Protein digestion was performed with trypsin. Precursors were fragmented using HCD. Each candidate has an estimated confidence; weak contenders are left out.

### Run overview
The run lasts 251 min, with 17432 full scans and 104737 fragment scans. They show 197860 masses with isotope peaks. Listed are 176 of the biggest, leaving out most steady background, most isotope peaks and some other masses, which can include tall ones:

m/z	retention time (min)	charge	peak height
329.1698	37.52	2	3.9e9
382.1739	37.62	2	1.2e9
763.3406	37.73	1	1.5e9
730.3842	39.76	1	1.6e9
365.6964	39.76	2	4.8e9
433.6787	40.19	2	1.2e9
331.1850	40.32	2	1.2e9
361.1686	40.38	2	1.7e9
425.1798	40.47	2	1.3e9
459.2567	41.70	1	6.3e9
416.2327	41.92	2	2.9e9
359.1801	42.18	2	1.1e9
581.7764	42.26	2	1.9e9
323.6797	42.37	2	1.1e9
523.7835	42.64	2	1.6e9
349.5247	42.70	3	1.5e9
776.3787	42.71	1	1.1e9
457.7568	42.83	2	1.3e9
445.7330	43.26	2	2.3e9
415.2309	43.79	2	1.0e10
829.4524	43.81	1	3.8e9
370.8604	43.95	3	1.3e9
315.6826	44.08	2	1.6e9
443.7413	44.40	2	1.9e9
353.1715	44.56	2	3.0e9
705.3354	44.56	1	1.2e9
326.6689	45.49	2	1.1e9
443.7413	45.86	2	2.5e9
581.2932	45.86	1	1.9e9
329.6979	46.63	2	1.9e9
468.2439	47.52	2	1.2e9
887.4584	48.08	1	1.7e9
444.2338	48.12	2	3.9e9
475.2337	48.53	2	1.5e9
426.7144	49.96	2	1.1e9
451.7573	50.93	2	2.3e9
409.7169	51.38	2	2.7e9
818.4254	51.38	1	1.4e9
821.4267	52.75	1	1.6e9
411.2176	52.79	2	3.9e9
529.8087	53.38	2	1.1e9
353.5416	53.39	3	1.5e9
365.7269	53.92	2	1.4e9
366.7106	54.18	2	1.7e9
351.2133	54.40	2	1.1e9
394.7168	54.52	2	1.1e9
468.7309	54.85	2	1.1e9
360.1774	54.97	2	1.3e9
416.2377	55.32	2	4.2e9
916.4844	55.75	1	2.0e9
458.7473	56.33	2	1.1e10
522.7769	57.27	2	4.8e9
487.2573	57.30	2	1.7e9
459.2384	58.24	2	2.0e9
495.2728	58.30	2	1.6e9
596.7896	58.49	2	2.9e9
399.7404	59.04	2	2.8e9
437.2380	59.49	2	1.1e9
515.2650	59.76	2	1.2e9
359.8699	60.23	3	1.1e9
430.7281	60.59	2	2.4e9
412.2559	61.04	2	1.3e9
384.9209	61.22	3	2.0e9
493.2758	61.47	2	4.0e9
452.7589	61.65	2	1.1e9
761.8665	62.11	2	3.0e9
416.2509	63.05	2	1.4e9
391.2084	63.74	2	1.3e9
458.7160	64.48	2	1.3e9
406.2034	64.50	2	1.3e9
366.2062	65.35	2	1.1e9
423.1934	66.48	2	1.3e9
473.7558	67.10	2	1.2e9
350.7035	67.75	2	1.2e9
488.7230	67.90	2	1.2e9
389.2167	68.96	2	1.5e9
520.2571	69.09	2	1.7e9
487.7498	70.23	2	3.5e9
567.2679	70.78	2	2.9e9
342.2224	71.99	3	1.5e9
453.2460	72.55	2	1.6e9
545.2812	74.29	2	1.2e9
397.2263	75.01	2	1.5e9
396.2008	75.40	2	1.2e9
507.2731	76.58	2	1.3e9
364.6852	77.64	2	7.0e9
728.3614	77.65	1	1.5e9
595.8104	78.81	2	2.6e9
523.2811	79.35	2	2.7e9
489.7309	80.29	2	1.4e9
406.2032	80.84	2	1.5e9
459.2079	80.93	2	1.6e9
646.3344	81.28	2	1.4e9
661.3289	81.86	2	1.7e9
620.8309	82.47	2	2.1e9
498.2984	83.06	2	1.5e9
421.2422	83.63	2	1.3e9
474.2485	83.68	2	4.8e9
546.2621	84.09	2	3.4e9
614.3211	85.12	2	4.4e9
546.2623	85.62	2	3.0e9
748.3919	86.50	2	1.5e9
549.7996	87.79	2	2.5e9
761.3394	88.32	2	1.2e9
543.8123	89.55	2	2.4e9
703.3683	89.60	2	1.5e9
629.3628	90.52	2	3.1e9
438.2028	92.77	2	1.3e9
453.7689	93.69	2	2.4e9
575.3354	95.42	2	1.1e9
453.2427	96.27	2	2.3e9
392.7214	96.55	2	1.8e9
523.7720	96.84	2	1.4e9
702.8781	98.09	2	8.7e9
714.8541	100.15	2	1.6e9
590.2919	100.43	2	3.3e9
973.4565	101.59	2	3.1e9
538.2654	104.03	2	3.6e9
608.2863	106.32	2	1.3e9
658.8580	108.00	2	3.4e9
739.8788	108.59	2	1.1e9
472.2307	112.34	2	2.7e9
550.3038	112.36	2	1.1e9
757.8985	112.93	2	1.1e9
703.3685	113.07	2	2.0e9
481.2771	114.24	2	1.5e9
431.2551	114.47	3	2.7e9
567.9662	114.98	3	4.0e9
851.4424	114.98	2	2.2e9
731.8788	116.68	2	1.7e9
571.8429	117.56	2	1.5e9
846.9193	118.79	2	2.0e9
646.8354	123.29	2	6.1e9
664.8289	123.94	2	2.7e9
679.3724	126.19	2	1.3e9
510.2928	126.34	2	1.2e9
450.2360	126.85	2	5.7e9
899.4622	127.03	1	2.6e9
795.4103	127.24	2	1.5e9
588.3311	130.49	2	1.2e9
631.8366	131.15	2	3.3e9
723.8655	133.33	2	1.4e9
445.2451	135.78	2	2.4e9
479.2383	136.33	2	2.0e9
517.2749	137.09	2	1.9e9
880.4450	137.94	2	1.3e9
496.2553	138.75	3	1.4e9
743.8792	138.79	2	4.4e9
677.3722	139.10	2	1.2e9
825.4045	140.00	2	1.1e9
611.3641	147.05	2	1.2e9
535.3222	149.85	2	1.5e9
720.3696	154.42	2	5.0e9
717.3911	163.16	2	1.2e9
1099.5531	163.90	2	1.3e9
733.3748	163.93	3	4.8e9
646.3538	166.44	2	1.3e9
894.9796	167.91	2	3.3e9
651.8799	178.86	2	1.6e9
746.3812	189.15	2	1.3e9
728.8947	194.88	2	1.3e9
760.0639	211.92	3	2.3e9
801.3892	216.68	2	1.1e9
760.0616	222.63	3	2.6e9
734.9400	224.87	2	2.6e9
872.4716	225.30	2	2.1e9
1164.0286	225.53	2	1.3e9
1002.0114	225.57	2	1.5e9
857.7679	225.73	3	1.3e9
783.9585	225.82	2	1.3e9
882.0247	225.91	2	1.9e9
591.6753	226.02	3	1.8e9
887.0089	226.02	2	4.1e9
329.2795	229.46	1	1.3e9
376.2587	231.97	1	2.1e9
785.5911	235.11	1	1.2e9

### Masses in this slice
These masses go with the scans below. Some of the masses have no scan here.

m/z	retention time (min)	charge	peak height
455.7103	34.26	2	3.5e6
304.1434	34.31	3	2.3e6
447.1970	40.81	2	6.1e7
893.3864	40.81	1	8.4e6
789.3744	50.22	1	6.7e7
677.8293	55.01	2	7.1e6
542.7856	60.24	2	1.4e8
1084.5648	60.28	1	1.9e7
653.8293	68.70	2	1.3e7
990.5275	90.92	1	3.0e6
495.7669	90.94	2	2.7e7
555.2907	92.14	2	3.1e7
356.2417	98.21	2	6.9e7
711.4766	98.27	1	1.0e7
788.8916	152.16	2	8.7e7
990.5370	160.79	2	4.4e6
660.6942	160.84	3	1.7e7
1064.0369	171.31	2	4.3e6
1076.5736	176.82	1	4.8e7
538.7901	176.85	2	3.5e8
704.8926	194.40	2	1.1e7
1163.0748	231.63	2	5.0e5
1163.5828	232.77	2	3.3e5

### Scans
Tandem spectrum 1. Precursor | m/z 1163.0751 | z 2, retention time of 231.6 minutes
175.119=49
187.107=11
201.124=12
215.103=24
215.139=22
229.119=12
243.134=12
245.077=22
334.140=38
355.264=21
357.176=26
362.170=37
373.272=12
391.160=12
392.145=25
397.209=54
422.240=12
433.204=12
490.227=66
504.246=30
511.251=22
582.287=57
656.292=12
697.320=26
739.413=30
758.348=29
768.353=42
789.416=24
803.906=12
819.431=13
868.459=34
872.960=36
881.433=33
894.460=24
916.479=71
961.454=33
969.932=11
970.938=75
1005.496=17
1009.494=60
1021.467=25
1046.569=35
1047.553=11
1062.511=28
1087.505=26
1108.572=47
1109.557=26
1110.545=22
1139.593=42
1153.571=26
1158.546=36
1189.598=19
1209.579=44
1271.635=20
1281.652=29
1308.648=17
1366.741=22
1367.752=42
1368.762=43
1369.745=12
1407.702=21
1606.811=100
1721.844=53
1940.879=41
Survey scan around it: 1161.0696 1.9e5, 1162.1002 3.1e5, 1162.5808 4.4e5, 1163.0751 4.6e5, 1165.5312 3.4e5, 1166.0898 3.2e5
Suggested sequence: DVFAGIDPDLGEQVEFGLFQK picked at isotope +1 [99%]
What each peak is: 1606.811 (y14) | 490.227 (b5) | 1721.844 (y15) | 334.140 (EFG internal) | 362.170 (b3) | 868.459 (y7) | 739.413 (y6) | 504.246 (QVEF internal) | 1281.652 (y11) | 1153.571 (precursor-18^2) | 357.176 (EQV internal) | 215.103 (b2) | 803.906 (y14^2) | 433.204 (b4) | 422.240 (y3) | 187.107 (a2)

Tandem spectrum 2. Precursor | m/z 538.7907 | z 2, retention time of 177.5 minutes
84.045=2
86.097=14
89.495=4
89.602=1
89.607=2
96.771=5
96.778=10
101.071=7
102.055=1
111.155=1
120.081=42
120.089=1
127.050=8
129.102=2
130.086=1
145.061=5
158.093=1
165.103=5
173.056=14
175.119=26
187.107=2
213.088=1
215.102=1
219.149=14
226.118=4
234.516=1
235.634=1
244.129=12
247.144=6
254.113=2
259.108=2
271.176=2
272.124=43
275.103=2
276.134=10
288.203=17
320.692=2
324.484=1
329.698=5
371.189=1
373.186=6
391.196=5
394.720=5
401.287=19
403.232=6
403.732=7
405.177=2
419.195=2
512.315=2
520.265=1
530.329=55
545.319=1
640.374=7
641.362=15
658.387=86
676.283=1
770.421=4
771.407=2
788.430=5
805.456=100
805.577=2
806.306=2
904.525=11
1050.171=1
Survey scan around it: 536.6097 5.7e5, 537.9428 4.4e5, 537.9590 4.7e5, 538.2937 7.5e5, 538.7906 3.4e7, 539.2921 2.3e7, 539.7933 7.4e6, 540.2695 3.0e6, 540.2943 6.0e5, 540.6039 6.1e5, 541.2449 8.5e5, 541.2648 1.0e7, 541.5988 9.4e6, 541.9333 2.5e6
Suggested sequence: GDVFQELLR [99%]
What each peak is: 805.456 (y6) | 658.387 (y5) | 530.329 (y4) | 272.124 (b3) | 120.081 (imm. F) | 175.119 (y1) | 401.287 (y3) | 288.203 (y2) | 641.362 (y5-17) | 219.149 (VF-28 internal) | 86.097 (imm. L/I) | 173.056 (b2) | 244.129 (a3) | 904.525 (y7) | 276.134 (FQ internal) | 101.071 (imm. Q) | 640.374 (y5-18) | 403.732 (y6^2 M+1) | 403.232 (y6^2) | 247.144 (VF internal) | 391.196 (a4) | 788.430 (y6-17) | 145.061 (a2) | 394.720 (y6-17^2) | 329.698 (y5^2) | 512.315 (y4-18) | 187.107 (DV-28 internal) | 320.692 (y5-18^2) | 271.176 (y2-17) | 405.177 (FQE internal) | 84.045 (imm. E-18) | 419.195 (b4) | 254.113 (b3-18) | 102.055 (imm. E) | 158.093 (y1-17) | 371.189 (QEL internal) | 215.102 (DV internal)

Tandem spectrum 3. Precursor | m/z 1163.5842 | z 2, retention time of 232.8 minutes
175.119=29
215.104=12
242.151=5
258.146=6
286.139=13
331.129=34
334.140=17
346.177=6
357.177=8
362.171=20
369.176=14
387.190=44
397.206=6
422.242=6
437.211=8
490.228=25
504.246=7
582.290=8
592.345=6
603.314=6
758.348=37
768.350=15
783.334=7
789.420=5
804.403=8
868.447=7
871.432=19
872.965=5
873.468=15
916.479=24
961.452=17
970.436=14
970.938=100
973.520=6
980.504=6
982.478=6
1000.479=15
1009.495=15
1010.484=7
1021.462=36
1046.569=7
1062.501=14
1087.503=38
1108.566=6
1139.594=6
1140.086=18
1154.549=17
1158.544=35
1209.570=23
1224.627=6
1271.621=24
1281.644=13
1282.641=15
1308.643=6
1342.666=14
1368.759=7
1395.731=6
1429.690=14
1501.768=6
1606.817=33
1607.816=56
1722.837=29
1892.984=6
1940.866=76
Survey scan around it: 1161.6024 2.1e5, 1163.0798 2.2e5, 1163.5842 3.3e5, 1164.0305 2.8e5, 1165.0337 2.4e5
Suggested sequence: DVFAGIDPDLGEQ[Deamidated]VEFGLFQK picked at isotope +1 [45%]; DVFAGIDPDLGEQVEFGLFQK picked at isotope +2 [40%]
The 1 Da shift has two readings: isotope or deamidation.
What each peak is, taking the likeliest candidate: 1607.816 (y14) | 1722.837 (y15) | 490.228 (b5) | 362.171 (b3) | 1154.549 (precursor-17^2) | 334.140 (EFG internal) | 1282.641 (y11) | 286.139 (GID internal) | 215.104 (b2) | 804.403 (y14^2) | 357.177 (AGID internal) | 868.447 (y7) | 422.242 (y3) | 592.345 (y5) | 258.146 (y2-17) | 1892.984 (y17) | 603.314 (b6) | 982.478 (y18^2) | 1395.731 (y12) | 242.151 (AGI internal)

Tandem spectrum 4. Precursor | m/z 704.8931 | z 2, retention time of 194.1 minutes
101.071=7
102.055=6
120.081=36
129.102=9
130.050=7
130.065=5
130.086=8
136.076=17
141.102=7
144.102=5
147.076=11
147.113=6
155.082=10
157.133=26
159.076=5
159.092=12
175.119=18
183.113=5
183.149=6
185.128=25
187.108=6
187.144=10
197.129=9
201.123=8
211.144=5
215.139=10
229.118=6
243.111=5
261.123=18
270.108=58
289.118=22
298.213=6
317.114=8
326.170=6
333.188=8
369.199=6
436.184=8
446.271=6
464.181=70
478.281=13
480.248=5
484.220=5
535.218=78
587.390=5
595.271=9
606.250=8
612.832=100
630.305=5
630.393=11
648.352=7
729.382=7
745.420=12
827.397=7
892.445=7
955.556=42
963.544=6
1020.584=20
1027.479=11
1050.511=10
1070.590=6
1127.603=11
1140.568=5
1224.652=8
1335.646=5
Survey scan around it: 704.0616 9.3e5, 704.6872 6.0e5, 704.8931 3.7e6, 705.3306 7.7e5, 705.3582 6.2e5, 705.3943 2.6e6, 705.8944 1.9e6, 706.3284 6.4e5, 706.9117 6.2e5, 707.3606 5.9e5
Suggested sequence: LAPGDPIDALLGTR [99%]
What each peak is: 612.832 (y12^2) | 270.108 (PGD internal) | 955.556 (y9) | 157.133 (a2) | 185.128 (b2) | 175.119 (y1) | 478.281 (y9^2) | 745.420 (y7) | 630.393 (y6) | 1127.603 (y11) | 595.271 (PGDPID internal) | 333.188 (y3) | 1224.652 (y12) | 648.352 (y13^2) | 446.271 (y4) | 1070.590 (y10) | 298.213 (ALL internal) | 326.170 (DPI internal) | 480.248 (PGDPI internal)

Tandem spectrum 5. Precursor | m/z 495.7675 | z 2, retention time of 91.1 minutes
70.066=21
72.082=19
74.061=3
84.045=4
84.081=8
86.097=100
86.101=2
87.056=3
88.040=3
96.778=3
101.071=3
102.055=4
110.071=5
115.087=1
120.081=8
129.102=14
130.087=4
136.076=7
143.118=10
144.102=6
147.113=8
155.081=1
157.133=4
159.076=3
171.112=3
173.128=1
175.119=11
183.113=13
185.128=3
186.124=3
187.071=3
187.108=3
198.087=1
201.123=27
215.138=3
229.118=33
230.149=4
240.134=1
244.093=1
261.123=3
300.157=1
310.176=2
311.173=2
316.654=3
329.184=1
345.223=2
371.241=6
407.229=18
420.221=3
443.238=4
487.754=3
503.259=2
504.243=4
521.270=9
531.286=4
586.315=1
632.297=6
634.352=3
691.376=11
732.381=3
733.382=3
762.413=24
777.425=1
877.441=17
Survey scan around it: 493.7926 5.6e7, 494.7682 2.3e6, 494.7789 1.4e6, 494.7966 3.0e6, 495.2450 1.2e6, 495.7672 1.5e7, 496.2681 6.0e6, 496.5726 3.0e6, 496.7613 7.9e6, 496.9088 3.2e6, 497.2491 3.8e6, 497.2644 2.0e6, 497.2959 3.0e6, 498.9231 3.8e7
Suggested sequence: LDAGINPYK [99%]
What each peak is: 86.097 (imm. L/I) | 229.118 (b2) | 201.123 (a2) | 762.413 (y7) | 70.066 (imm. P) | 407.229 (y3) | 877.441 (y8) | 129.102 (y1-18) | 691.376 (y6) | 143.118 (GI-28 internal) | 521.270 (y4) | 147.113 (y1) | 84.081 (imm. K-17) | 136.076 (imm. Y) | 504.243 (y4-17) | 130.087 (y1-17) | 634.352 (y5) | 171.112 (GI internal) | 159.076 (DA-28 internal) | 187.071 (DA internal) | 87.056 (imm. N) | 261.123 (PY internal) | 88.040 (imm. D) | 310.176 (y2) | 503.259 (y4-18) | 300.157 (b3) | 244.093 (DAG internal)

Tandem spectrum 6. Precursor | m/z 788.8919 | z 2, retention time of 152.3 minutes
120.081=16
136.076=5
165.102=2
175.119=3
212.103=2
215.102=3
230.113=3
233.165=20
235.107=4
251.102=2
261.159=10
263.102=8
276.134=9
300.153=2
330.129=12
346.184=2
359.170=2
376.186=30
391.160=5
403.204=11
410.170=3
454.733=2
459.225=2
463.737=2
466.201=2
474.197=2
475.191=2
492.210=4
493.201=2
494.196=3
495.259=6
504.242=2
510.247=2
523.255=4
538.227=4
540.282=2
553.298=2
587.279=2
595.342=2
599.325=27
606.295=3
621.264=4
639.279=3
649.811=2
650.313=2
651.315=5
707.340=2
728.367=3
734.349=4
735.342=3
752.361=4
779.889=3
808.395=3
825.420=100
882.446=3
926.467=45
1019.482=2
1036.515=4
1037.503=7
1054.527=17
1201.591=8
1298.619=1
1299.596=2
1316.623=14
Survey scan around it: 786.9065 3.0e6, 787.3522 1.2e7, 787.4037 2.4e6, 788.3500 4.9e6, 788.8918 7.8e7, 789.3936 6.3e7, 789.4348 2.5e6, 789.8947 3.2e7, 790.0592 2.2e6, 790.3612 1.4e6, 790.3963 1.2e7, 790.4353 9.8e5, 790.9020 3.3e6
Suggested sequence: unidentified

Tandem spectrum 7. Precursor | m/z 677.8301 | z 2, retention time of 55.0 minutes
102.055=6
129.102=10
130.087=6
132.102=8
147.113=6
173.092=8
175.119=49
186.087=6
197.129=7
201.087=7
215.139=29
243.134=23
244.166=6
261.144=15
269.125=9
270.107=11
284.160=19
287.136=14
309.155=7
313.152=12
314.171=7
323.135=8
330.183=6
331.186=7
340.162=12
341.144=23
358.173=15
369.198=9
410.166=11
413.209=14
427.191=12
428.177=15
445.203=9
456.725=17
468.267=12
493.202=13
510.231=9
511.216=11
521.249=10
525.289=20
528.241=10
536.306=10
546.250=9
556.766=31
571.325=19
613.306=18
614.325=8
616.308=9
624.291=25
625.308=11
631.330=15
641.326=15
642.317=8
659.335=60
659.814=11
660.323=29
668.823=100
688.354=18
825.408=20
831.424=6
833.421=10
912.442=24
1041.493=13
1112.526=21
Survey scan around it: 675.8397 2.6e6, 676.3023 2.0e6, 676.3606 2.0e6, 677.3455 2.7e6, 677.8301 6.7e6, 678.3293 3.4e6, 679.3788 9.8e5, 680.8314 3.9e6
Suggested sequence: ELAESHYGVH[Carbamidomethyl]R [85%]; something else [15%]
What each peak is: 668.823 (precursor-18^2) | 175.119 (y1) | 556.766 (y9^2) | 215.139 (a2) | 912.442 (y7) | 243.134 (b2) | 1112.526 (y9) | 825.408 (y6) | 525.289 (y4) | 688.354 (y5) | 613.306 (y10^2) | 456.725 (y7^2) | 413.209 (y6^2) | 1041.493 (y8) | 468.267 (y3) | 521.249 (y8^2) | 369.198 (y2) | 173.092 (AE-28 internal) | 314.171 (b3) | 201.087 (AE internal) | 102.055 (a1)

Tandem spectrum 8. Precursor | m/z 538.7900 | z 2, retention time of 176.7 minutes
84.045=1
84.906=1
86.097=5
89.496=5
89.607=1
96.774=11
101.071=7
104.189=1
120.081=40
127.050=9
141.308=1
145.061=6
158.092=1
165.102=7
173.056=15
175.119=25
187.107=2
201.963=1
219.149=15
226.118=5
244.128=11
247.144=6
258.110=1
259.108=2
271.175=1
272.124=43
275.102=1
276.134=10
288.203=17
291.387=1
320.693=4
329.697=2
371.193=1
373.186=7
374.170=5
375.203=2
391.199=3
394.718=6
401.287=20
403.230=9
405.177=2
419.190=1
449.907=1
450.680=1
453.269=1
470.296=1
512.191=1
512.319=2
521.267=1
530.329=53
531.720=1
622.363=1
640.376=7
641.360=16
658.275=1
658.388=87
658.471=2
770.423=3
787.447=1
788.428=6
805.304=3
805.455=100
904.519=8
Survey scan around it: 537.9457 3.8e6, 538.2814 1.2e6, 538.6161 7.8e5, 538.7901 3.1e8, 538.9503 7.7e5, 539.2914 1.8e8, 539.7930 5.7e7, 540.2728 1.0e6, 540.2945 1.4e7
Same precursor as scan 2. Shared peaks include scan 2's y2, y3, y4, y5, y5^2, y6, y6^2 and y7.
Suggested sequence: GDVFQELLR [99%]
What each peak is: 805.455 (y6) | 658.388 (y5) | 530.329 (y4) | 272.124 (b3) | 120.081 (imm. F) | 175.119 (y1) | 401.287 (y3) | 288.203 (y2) | 641.360 (y5-17) | 219.149 (VF-28 internal) | 173.056 (b2) | 244.128 (a3) | 276.134 (FQ internal) | 403.230 (y6^2) | 904.519 (y7) | 640.376 (y5-18) | 101.071 (imm. Q) | 247.144 (VF internal) | 788.428 (y6-17) | 394.718 (y6-17^2) | 145.061 (a2) | 86.097 (imm. L/I) | 320.693 (y5-18^2) | 391.199 (a4) | 375.203 (VFQ internal) | 405.177 (FQE internal) | 329.697 (y5^2) | 512.319 (y4-18) | 158.092 (y1-17) | 419.190 (b4) | 271.175 (y2-17) | 787.447 (y6-18) | 258.110 (QE internal) | 371.193 (QEL internal) | 84.045 (imm. E-18)

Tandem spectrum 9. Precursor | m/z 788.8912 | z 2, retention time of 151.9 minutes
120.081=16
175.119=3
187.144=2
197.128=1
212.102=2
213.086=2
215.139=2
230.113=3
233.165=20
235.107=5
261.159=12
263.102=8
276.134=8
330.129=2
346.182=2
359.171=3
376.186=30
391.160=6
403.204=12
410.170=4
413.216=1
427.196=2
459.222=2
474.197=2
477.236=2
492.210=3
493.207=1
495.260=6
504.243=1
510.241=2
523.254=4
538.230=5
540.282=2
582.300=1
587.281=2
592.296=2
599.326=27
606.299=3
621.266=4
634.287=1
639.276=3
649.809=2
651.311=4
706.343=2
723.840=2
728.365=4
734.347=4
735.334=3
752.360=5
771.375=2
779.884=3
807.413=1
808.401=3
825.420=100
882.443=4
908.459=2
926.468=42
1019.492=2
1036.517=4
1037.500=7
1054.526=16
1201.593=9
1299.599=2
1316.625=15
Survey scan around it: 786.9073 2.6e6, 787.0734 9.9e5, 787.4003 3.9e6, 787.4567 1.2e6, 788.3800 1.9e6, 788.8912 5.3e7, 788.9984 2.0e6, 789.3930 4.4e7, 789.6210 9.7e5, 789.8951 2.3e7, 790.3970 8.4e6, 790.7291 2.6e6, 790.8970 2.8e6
Suggested sequence: no peptide assigned

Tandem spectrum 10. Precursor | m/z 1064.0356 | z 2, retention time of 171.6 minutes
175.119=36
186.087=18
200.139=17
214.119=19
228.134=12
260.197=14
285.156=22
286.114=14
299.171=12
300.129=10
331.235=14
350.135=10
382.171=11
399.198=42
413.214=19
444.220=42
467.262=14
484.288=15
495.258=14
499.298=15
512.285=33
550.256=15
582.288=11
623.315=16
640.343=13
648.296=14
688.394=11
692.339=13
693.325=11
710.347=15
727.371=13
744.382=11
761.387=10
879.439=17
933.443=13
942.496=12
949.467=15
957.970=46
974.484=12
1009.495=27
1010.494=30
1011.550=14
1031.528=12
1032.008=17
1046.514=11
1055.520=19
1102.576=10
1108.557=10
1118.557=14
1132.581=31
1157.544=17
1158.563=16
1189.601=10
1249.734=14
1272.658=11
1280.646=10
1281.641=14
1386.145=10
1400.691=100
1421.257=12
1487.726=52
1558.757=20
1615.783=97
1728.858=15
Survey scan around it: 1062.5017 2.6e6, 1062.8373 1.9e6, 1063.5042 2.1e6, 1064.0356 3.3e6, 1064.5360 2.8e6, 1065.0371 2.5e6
Suggested sequence: VNANIGASPNASDLDEEVAKL [99%]
What each peak is: 1400.691 (y13) | 1615.783 (y16) | 1487.726 (y14) | 399.198 (b4) | 512.285 (b5) | 1010.494 (b11 M+1) | 1009.495 (b11) | 285.156 (b3) | 1558.757 (y15) | 214.119 (b2) | 413.214 (NANI internal) | 1055.520 (precursor-17^2) | 186.087 (NA internal) | 200.139 (AK internal) | 623.315 (b7-17) | 484.288 (a5) | 1728.858 (y17) | 710.347 (b8-17) | 1118.557 (y10) | 495.258 (b5-17) | 260.197 (y2) | 331.235 (y3) | 640.343 (b7) | 727.371 (b8) | 692.339 (y13-17^2) | 299.171 (ANI internal) | 228.134 (NI internal) | 1031.528 (y9) | 382.171 (b4-17) | 688.394 (y6) | 1189.601 (y11) | 300.129 (NAN internal)

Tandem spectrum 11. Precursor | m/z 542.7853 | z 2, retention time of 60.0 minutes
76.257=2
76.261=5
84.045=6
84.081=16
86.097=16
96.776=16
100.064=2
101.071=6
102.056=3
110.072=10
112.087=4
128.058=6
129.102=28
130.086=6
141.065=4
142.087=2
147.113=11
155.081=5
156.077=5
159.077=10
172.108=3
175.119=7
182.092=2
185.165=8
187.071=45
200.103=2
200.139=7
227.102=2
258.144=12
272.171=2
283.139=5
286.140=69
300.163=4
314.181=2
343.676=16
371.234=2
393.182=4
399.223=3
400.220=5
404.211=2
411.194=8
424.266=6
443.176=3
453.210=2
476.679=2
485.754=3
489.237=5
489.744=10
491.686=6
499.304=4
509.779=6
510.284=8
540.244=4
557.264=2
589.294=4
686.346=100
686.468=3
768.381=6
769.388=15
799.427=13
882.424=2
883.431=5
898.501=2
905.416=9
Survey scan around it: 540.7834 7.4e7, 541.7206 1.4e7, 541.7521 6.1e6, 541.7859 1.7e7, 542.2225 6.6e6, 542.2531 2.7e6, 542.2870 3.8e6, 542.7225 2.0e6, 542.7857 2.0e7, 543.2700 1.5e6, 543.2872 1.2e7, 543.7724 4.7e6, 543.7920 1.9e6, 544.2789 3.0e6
Suggested sequence: GEVLPGQKEQ [99%]
What each peak is: 686.346 (y6) | 286.140 (b3) | 187.071 (b2) | 84.081 (imm. K-17) | 86.097 (imm. L/I) | 343.676 (y6^2) | 799.427 (y7) | 258.144 (a3) | 159.077 (a2) | 101.071 (imm. Q) | 84.045 (imm. E-18) | 283.139 (PGQ internal) | 155.081 (PG internal) | 400.220 (y7^2) | 589.294 (y5) | 102.056 (imm. E) | 399.223 (b4) | 898.501 (y8) | 371.234 (a4) | 314.181 (GQK internal) | 404.211 (y3)

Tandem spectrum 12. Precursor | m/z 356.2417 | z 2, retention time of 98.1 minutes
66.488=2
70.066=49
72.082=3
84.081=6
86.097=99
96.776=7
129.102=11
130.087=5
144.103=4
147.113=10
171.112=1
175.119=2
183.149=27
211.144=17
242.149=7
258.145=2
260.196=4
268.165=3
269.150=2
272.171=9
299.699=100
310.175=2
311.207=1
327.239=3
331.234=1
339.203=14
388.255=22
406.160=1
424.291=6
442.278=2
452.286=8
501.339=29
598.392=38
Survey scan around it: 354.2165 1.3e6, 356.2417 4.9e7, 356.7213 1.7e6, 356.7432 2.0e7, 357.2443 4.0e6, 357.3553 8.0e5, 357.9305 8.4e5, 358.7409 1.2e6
Suggested sequence: LPLGALK [99%]
What each peak is: 299.699 (y6^2) | 86.097 (imm. L/I) | 70.066 (imm. P) | 598.392 (y6) | 501.339 (y5) | 183.149 (a2) | 388.255 (y4) | 211.144 (b2) | 339.203 (PLGA internal) | 129.102 (y1-18) | 147.113 (y1) | 452.286 (b5) | 242.149 (LGA internal) | 84.081 (imm. K-17) | 424.291 (a5) | 130.087 (y1-17) | 260.196 (y2) | 268.165 (PLG internal) | 331.234 (y3) | 171.112 (LG internal)

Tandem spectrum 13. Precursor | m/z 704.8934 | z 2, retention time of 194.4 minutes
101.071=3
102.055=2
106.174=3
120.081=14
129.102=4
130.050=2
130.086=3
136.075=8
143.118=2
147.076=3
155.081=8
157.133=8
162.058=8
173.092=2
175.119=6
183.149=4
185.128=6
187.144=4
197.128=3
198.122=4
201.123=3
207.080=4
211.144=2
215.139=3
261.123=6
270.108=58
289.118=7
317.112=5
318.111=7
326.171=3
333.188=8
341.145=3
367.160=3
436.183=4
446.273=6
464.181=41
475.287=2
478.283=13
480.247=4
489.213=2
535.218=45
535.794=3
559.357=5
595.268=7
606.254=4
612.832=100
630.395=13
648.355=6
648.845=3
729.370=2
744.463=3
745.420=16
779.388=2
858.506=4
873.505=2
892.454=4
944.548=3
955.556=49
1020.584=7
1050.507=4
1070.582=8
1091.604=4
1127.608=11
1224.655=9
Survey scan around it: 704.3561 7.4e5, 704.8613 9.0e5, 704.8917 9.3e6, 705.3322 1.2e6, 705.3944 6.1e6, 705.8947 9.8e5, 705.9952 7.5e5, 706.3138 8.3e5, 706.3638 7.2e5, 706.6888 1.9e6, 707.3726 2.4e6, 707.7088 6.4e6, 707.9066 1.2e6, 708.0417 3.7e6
The same precursor as scan 4 and at about the same time. Recurring here: that scan's y7, y9, y9^2, y10, y11, y12, y12^2 and y13^2.
Suggested sequence: LAPGDPIDALLGTR [99%]
What each peak is: 612.832 (y12^2) | 270.108 (PGD internal) | 955.556 (y9) | 745.420 (y7) | 630.395 (y6) | 478.283 (y9^2) | 1127.608 (y11) | 1224.655 (y12) | 155.081 (PG internal) | 157.133 (a2) | 333.188 (y3) | 1070.582 (y10) | 595.268 (PGDPID internal) | 185.128 (b2) | 446.273 (y4) | 648.355 (y13^2) | 175.119 (y1) | 559.357 (y5) | 858.506 (y8) | 480.247 (PGDPI internal) | 183.149 (PI-28 internal) | 341.145 (APGD internal) | 367.160 (PGDP internal) | 326.171 (DPI internal) | 648.845 (y13^2 M+1) | 535.794 (y10^2) | 211.144 (PI internal) | 779.388 (b8)

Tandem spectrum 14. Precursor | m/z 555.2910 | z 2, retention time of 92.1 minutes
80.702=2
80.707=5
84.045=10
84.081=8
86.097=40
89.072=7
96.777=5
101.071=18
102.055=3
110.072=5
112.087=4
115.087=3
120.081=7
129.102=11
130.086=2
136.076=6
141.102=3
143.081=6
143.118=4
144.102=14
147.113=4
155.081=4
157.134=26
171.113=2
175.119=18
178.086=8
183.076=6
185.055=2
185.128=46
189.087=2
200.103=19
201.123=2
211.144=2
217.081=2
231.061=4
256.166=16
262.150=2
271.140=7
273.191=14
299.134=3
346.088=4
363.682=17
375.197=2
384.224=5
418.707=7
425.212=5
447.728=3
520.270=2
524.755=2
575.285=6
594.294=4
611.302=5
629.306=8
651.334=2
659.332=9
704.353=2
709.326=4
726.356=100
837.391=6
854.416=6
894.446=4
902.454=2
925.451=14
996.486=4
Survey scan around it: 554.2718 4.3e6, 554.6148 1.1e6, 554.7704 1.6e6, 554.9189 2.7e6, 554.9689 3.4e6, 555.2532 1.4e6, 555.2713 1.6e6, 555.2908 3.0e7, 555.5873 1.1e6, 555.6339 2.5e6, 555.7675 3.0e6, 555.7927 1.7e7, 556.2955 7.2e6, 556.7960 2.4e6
Suggested sequence: LAAQPGFYSR [99%]
What each peak is: 726.356 (y6) | 185.128 (b2) | 86.097 (imm. L/I) | 157.134 (a2) | 200.103 (AQ internal) | 175.119 (y1) | 101.071 (imm. Q) | 363.682 (y6^2) | 256.166 (b3) | 925.451 (y8) | 84.045 (imm. Q-17) | 629.306 (y5) | 418.707 (y7-18^2) | 120.081 (imm. F) | 271.140 (AAQ internal) | 136.076 (imm. Y) | 837.391 (y7-17) | 854.416 (y7) | 143.081 (AA internal) | 384.224 (b4) | 425.212 (y3) | 996.486 (y9) | 155.081 (PG internal) | 709.326 (y6-17) | 112.087 (imm. R-17) | 115.087 (AA-28 internal) | 262.150 (y2)

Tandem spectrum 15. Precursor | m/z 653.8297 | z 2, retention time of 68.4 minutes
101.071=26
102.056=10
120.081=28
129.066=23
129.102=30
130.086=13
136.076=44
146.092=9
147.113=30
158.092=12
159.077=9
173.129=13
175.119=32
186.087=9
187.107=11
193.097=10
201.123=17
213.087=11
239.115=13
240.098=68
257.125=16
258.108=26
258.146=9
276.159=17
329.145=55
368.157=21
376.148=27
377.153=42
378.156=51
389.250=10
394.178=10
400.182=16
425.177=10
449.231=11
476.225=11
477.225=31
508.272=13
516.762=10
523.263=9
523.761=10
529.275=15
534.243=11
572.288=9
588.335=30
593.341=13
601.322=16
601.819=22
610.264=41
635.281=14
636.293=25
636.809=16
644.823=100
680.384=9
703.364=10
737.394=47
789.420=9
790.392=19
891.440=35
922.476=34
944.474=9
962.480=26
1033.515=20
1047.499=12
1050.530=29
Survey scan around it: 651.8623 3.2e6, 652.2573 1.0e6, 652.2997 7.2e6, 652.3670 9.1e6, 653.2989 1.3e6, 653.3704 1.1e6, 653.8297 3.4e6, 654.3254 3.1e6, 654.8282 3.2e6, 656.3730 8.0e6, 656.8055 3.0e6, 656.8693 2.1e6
Suggested sequence: QQQGQGSGFITR [99%]
What each peak is: 644.823 (precursor-18^2) | 240.098 (b2-17) | 737.394 (y7) | 610.264 (b6-17) | 922.476 (y9) | 175.119 (y1) | 1050.530 (y10) | 120.081 (imm. F) | 101.071 (a1) | 368.157 (b3-17) | 1033.515 (y10-17) | 257.125 (b2) | 239.115 (b2-18) | 593.341 (y5) | 158.092 (y1-17) | 389.250 (y3) | 516.762 (y10-18^2) | 425.177 (b4-17) | 186.087 (QG internal)

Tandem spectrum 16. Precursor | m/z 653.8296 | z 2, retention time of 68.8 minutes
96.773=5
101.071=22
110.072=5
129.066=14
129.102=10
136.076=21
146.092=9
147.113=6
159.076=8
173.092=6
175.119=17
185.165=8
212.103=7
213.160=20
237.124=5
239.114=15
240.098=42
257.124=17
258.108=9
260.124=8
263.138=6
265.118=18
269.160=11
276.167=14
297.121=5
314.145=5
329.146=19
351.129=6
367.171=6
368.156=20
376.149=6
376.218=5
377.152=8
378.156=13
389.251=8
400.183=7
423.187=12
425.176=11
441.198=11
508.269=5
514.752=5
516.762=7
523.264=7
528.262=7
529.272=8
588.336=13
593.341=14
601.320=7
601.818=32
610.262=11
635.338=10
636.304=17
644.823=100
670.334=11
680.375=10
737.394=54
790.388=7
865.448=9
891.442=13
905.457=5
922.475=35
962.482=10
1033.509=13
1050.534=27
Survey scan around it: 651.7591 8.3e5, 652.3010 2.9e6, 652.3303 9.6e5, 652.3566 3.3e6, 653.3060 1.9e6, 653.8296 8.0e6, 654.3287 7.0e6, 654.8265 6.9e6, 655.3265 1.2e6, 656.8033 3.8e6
The same precursor as scan 15 and at about the same time. Shared peaks include that scan's b2, y1, y3, y5, y7, y9 and y10.
Suggested sequence: QQQGQGSGFITR [99%]
What each peak is: 644.823 (precursor-18^2) | 737.394 (y7) | 240.098 (b2-17) | 922.475 (y9) | 1050.534 (y10) | 101.071 (a1) | 368.156 (b3-17) | 175.119 (y1) | 257.124 (b2) | 239.114 (b2-18) | 593.341 (y5) | 276.167 (y2) | 1033.509 (y10-17) | 425.176 (b4-17) | 610.262 (b6-17) | 680.375 (y6) | 865.448 (y8) | 389.251 (y3) | 516.762 (y10-18^2) | 367.171 (b3-18) | 314.145 (QQG internal)

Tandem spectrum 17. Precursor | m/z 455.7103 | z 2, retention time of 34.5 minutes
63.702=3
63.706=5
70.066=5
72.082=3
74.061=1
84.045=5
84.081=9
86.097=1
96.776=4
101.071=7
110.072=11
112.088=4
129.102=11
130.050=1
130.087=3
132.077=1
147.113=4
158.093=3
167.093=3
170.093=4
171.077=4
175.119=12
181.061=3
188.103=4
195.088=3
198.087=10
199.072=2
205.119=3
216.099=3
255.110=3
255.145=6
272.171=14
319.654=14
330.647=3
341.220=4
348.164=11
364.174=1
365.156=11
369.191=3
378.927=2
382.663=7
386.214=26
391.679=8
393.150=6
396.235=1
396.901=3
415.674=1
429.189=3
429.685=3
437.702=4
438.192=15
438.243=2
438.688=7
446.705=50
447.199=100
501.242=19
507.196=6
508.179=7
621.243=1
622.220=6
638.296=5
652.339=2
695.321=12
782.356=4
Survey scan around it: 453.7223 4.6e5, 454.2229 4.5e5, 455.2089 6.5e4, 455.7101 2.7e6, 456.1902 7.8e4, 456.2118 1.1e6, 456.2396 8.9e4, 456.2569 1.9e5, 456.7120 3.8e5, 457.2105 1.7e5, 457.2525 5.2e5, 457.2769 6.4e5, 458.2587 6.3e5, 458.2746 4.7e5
Suggested sequence: QSGHDNPR [99%]
What each peak is: 447.199 (precursor-17^2) | 446.705 (precursor-18^2) | 386.214 (y3) | 501.242 (y4) | 319.654 (y5^2) | 272.171 (y2) | 695.321 (y6) | 175.119 (y1) | 110.072 (imm. H) | 348.164 (y6^2) | 198.087 (b2-18) | 391.679 (y7^2) | 101.071 (a1) | 508.179 (b5-17) | 507.196 (b5-18) | 393.150 (b4-17) | 255.145 (y2-17) | 622.220 (b6-17) | 70.066 (imm. P) | 638.296 (y5) | 84.045 (imm. Q-17) | 188.103 (a2) | 112.088 (imm. R-17) | 782.356 (y7) | 369.191 (y3-17) | 167.093 (GH-28 internal) | 216.099 (b2) | 255.110 (b3-18) | 158.093 (y1-17) | 195.088 (GH internal) | 199.072 (b2-17) | 621.243 (b6-18)

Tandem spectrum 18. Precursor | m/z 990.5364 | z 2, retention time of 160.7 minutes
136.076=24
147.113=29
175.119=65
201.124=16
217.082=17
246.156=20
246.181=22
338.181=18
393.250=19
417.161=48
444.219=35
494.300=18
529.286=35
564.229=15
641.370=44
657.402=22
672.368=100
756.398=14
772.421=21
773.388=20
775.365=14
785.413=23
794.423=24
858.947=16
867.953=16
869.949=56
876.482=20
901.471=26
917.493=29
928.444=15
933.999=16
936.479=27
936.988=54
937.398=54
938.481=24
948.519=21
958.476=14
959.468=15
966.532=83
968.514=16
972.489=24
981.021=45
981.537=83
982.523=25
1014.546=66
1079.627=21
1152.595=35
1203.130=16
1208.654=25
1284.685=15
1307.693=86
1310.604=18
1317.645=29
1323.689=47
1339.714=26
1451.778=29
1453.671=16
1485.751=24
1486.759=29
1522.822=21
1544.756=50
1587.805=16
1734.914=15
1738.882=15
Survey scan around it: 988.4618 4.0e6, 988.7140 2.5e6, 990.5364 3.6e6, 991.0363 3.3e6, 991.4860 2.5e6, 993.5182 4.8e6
Suggested sequence: LKSE[Methyl]GKDELPLDFTFVK [45%]; LKSEGK[Methyl]DELPLDFTFVK [30%]; something else [25%]
Same sequence; the site is what is uncertain.
What each peak is, taking the likeliest candidate: 981.537 (precursor-18^2) | 966.532 (y8) | 1014.546 (b9) | 869.949 (y15^2) | 1323.689 (y11) | 641.370 (y5) | 529.286 (b5) | 1486.759 (b13) | 1451.778 (y12) | 917.493 (b16^2) | 147.113 (y1) | 1339.714 (b12) | 901.471 (b8) | 1208.654 (y10) | 794.423 (b14^2) | 785.413 (b14-18^2) | 246.181 (y2) | 657.402 (b6) | 772.421 (b7) | 948.519 (y8-18) | 1079.627 (y9) | 393.250 (y3) | 494.300 (y4) | 1587.805 (b14) | 867.953 (b15^2) | 933.999 (y16^2) | 858.947 (b15-18^2) | 1734.914 (b15) | 1738.882 (y15) | 756.398 (y6)

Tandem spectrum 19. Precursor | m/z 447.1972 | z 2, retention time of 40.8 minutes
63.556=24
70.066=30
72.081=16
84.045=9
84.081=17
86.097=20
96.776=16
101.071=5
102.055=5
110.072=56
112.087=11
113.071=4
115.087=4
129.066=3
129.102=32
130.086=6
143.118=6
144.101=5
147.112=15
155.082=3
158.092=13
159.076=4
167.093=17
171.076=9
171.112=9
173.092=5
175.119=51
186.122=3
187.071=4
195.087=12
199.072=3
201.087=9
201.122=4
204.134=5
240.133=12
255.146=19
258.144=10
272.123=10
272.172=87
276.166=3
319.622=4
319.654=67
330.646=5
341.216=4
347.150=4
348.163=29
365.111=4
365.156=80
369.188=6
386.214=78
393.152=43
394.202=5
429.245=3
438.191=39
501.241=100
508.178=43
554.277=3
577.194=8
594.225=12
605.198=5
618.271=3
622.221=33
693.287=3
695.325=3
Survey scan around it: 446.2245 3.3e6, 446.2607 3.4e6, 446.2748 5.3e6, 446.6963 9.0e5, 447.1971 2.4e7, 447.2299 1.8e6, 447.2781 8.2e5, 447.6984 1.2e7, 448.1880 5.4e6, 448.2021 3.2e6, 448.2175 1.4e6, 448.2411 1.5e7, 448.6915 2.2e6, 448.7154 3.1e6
Relative to scan 17, the neutral mass is about 17.03 Da lighter. Shared peaks include that scan's y1, y2, y3, y4, y5^2, y6 and y6^2. Moved by the same mass: scan 17's b2 to 199.072.
Suggested sequence: [Gln->pyro-Glu]-QSGHDNPR [99%]
What each peak is: 501.241 (y4) | 272.172 (y2) | 365.156 (a4) | 386.214 (y3) | 319.654 (y5^2) | 110.072 (imm. H) | 175.119 (y1) | 393.152 (b4) | 508.178 (b5) | 438.191 (precursor-18^2) | 622.221 (b6) | 70.066 (imm. P) | 348.163 (y6^2) | 255.146 (y2-17) | 167.093 (GH-28 internal) | 158.092 (y1-17) | 594.225 (a6) | 195.087 (GH internal) | 112.087 (imm. R-17) | 171.076 (a2) | 84.045 (a1) | 369.188 (y3-17) | 605.198 (b6-17) | 101.071 (imm. Q) | 199.072 (b2) | 695.325 (y6)

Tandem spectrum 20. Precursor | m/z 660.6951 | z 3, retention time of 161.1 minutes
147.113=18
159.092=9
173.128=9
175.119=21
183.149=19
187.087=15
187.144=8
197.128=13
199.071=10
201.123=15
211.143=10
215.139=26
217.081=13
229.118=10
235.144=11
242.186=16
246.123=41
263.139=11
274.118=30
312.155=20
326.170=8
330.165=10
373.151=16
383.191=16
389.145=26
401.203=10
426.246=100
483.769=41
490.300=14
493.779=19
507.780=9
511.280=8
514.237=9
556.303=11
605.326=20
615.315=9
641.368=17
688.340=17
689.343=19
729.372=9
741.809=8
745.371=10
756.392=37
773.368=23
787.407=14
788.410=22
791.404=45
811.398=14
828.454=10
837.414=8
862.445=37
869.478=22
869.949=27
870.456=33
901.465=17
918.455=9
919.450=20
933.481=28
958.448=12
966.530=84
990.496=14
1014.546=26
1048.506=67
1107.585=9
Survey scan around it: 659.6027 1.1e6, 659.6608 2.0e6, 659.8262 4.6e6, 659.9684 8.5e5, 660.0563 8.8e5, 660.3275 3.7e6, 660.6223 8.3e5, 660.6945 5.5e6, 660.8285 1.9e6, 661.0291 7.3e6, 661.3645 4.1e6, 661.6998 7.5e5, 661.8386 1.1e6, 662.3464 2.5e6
Suggested sequence: LKSEGKD[Methyl]ELPLDFTFVK [30%]; LKSE[Methyl]GKDELPLDFTFVK [30%]; LKSEGKDE[Methyl]LPLDFTFVK [20%]; LKSEGK[Methyl]DELPLDFTFVK [10%]
Same sequence; the site is what is uncertain.
What each peak is, taking the likeliest candidate: 966.530 (y8) | 483.769 (y8^2) | 756.392 (y6) | 870.456 (y15^2 M+1) | 869.949 (y15^2) | 1014.546 (b9) | 869.478 (y7) | 147.113 (y1) | 641.368 (y5) | 901.465 (b8) | 242.186 (b2) | 197.128 (y3^2) | 556.303 (b10^2) | 507.780 (b9^2) | 326.170 (PLD internal)

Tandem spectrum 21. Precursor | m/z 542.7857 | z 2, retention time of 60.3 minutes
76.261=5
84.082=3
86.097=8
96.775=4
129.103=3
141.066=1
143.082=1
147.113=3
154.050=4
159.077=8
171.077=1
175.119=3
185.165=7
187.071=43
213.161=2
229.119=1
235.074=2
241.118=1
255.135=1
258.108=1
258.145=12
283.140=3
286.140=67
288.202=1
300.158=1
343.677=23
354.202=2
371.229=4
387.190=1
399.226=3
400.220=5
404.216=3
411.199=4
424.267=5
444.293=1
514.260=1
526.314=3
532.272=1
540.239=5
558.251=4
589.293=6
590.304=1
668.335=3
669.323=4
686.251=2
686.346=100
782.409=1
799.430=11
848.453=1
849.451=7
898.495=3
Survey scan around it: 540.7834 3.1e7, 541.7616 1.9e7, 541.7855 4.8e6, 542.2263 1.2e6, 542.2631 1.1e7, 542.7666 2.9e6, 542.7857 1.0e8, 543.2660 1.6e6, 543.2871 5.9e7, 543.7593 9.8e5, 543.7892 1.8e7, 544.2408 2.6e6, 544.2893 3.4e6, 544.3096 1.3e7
The same precursor as scan 11 and at about the same time. Shared peaks include scan 11's b4, y3, y5, y6, y6^2, y7, y7^2 and y8.
Suggested sequence: GEVLPGQKEQ [99%]
What each peak is: 686.346 (y6) | 286.140 (b3) | 187.071 (b2) | 343.677 (y6^2) | 258.145 (a3) | 799.430 (y7) | 86.097 (imm. L/I) | 159.077 (a2) | 185.165 (VL-28 internal) | 589.293 (y5) | 400.220 (y7^2) | 669.323 (y6-17) | 371.229 (a4) | 668.335 (y6-18) | 898.495 (y8) | 399.226 (b4) | 283.140 (PGQ internal) | 404.216 (y3) | 84.082 (imm. K-17) | 213.161 (VL internal) | 590.304 (y5 M+1) | 782.409 (y7-17) | 387.190 (y3-17) | 532.272 (y4) | 514.260 (y4-18) | 258.108 (y2-18) | 229.119 (EV internal)

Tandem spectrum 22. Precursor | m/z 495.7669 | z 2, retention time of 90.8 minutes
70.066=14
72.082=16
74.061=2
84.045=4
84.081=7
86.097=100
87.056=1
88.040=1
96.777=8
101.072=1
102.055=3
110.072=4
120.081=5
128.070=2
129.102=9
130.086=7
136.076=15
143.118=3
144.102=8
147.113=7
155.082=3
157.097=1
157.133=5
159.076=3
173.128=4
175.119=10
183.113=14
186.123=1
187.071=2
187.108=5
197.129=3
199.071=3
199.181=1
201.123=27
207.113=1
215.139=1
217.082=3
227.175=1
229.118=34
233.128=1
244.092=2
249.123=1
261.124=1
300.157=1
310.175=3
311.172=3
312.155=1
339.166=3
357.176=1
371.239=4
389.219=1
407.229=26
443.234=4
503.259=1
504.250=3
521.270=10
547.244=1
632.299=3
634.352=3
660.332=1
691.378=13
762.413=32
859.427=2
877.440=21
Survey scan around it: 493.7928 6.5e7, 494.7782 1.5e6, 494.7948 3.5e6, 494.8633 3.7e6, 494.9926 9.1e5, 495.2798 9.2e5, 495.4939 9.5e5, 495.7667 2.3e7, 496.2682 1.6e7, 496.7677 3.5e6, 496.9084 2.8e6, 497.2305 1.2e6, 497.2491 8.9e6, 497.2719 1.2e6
The same precursor as scan 5 and at about the same time. Shared peaks include scan 5's y1, y2, y3, y4, y5, y6, y7 and y8.
Suggested sequence: LDAGINPYK [99%]
What each peak is: 86.097 (imm. L/I) | 229.118 (b2) | 762.413 (y7) | 201.123 (a2) | 407.229 (y3) | 877.440 (y8) | 136.076 (imm. Y) | 70.066 (imm. P) | 691.378 (y6) | 521.270 (y4) | 129.102 (y1-18) | 147.113 (y1) | 84.081 (imm. K-17) | 130.086 (y1-17) | 504.250 (y4-17) | 159.076 (DA-28 internal) | 339.166 (b4-18) | 310.175 (y2) | 634.352 (y5) | 187.071 (DA internal) | 244.092 (DAG internal) | 859.427 (y8-18) | 503.259 (y4-18) | 261.124 (PY internal) | 88.040 (imm. D) | 87.056 (imm. N) | 357.176 (b4) | 300.157 (b3) | 233.128 (PY-28 internal) | 389.219 (y3-18)

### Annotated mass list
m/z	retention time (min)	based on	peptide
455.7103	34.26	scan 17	QSGHDNPR
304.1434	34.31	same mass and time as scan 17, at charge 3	QSGHDNPR
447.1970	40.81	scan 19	[Gln->pyro-Glu]-QSGHDNPR
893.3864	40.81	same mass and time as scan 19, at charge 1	[Gln->pyro-Glu]-QSGHDNPR
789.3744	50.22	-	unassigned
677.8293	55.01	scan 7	ELAESHYGVH[Carbamidomethyl]R
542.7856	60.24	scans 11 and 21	GEVLPGQKEQ
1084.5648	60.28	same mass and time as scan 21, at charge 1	GEVLPGQKEQ
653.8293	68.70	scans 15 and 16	QQQGQGSGFITR
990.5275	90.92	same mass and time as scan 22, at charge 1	LDAGINPYK
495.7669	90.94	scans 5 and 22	LDAGINPYK
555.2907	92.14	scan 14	LAAQPGFYSR
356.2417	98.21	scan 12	LPLGALK
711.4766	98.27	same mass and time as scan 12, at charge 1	LPLGALK
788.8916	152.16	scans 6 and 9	unassigned
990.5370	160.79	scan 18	LKSE[Methyl]GKDELPLDFTFVK (only a guess)
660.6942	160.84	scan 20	LKSEGKD[Methyl]ELPLDFTFVK (site uncertain)
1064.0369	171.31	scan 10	VNANIGASPNASDLDEEVAKL
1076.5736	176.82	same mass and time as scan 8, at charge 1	GDVFQELLR
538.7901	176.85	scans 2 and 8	GDVFQELLR
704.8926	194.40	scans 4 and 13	LAPGDPIDALLGTR
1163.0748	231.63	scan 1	DVFAGIDPDLGEQVEFGLFQK picked at isotope +1
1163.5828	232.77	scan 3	DVFAGIDPDLGEQ[Deamidated]VEFGLFQK picked at isotope +1 (uncertain)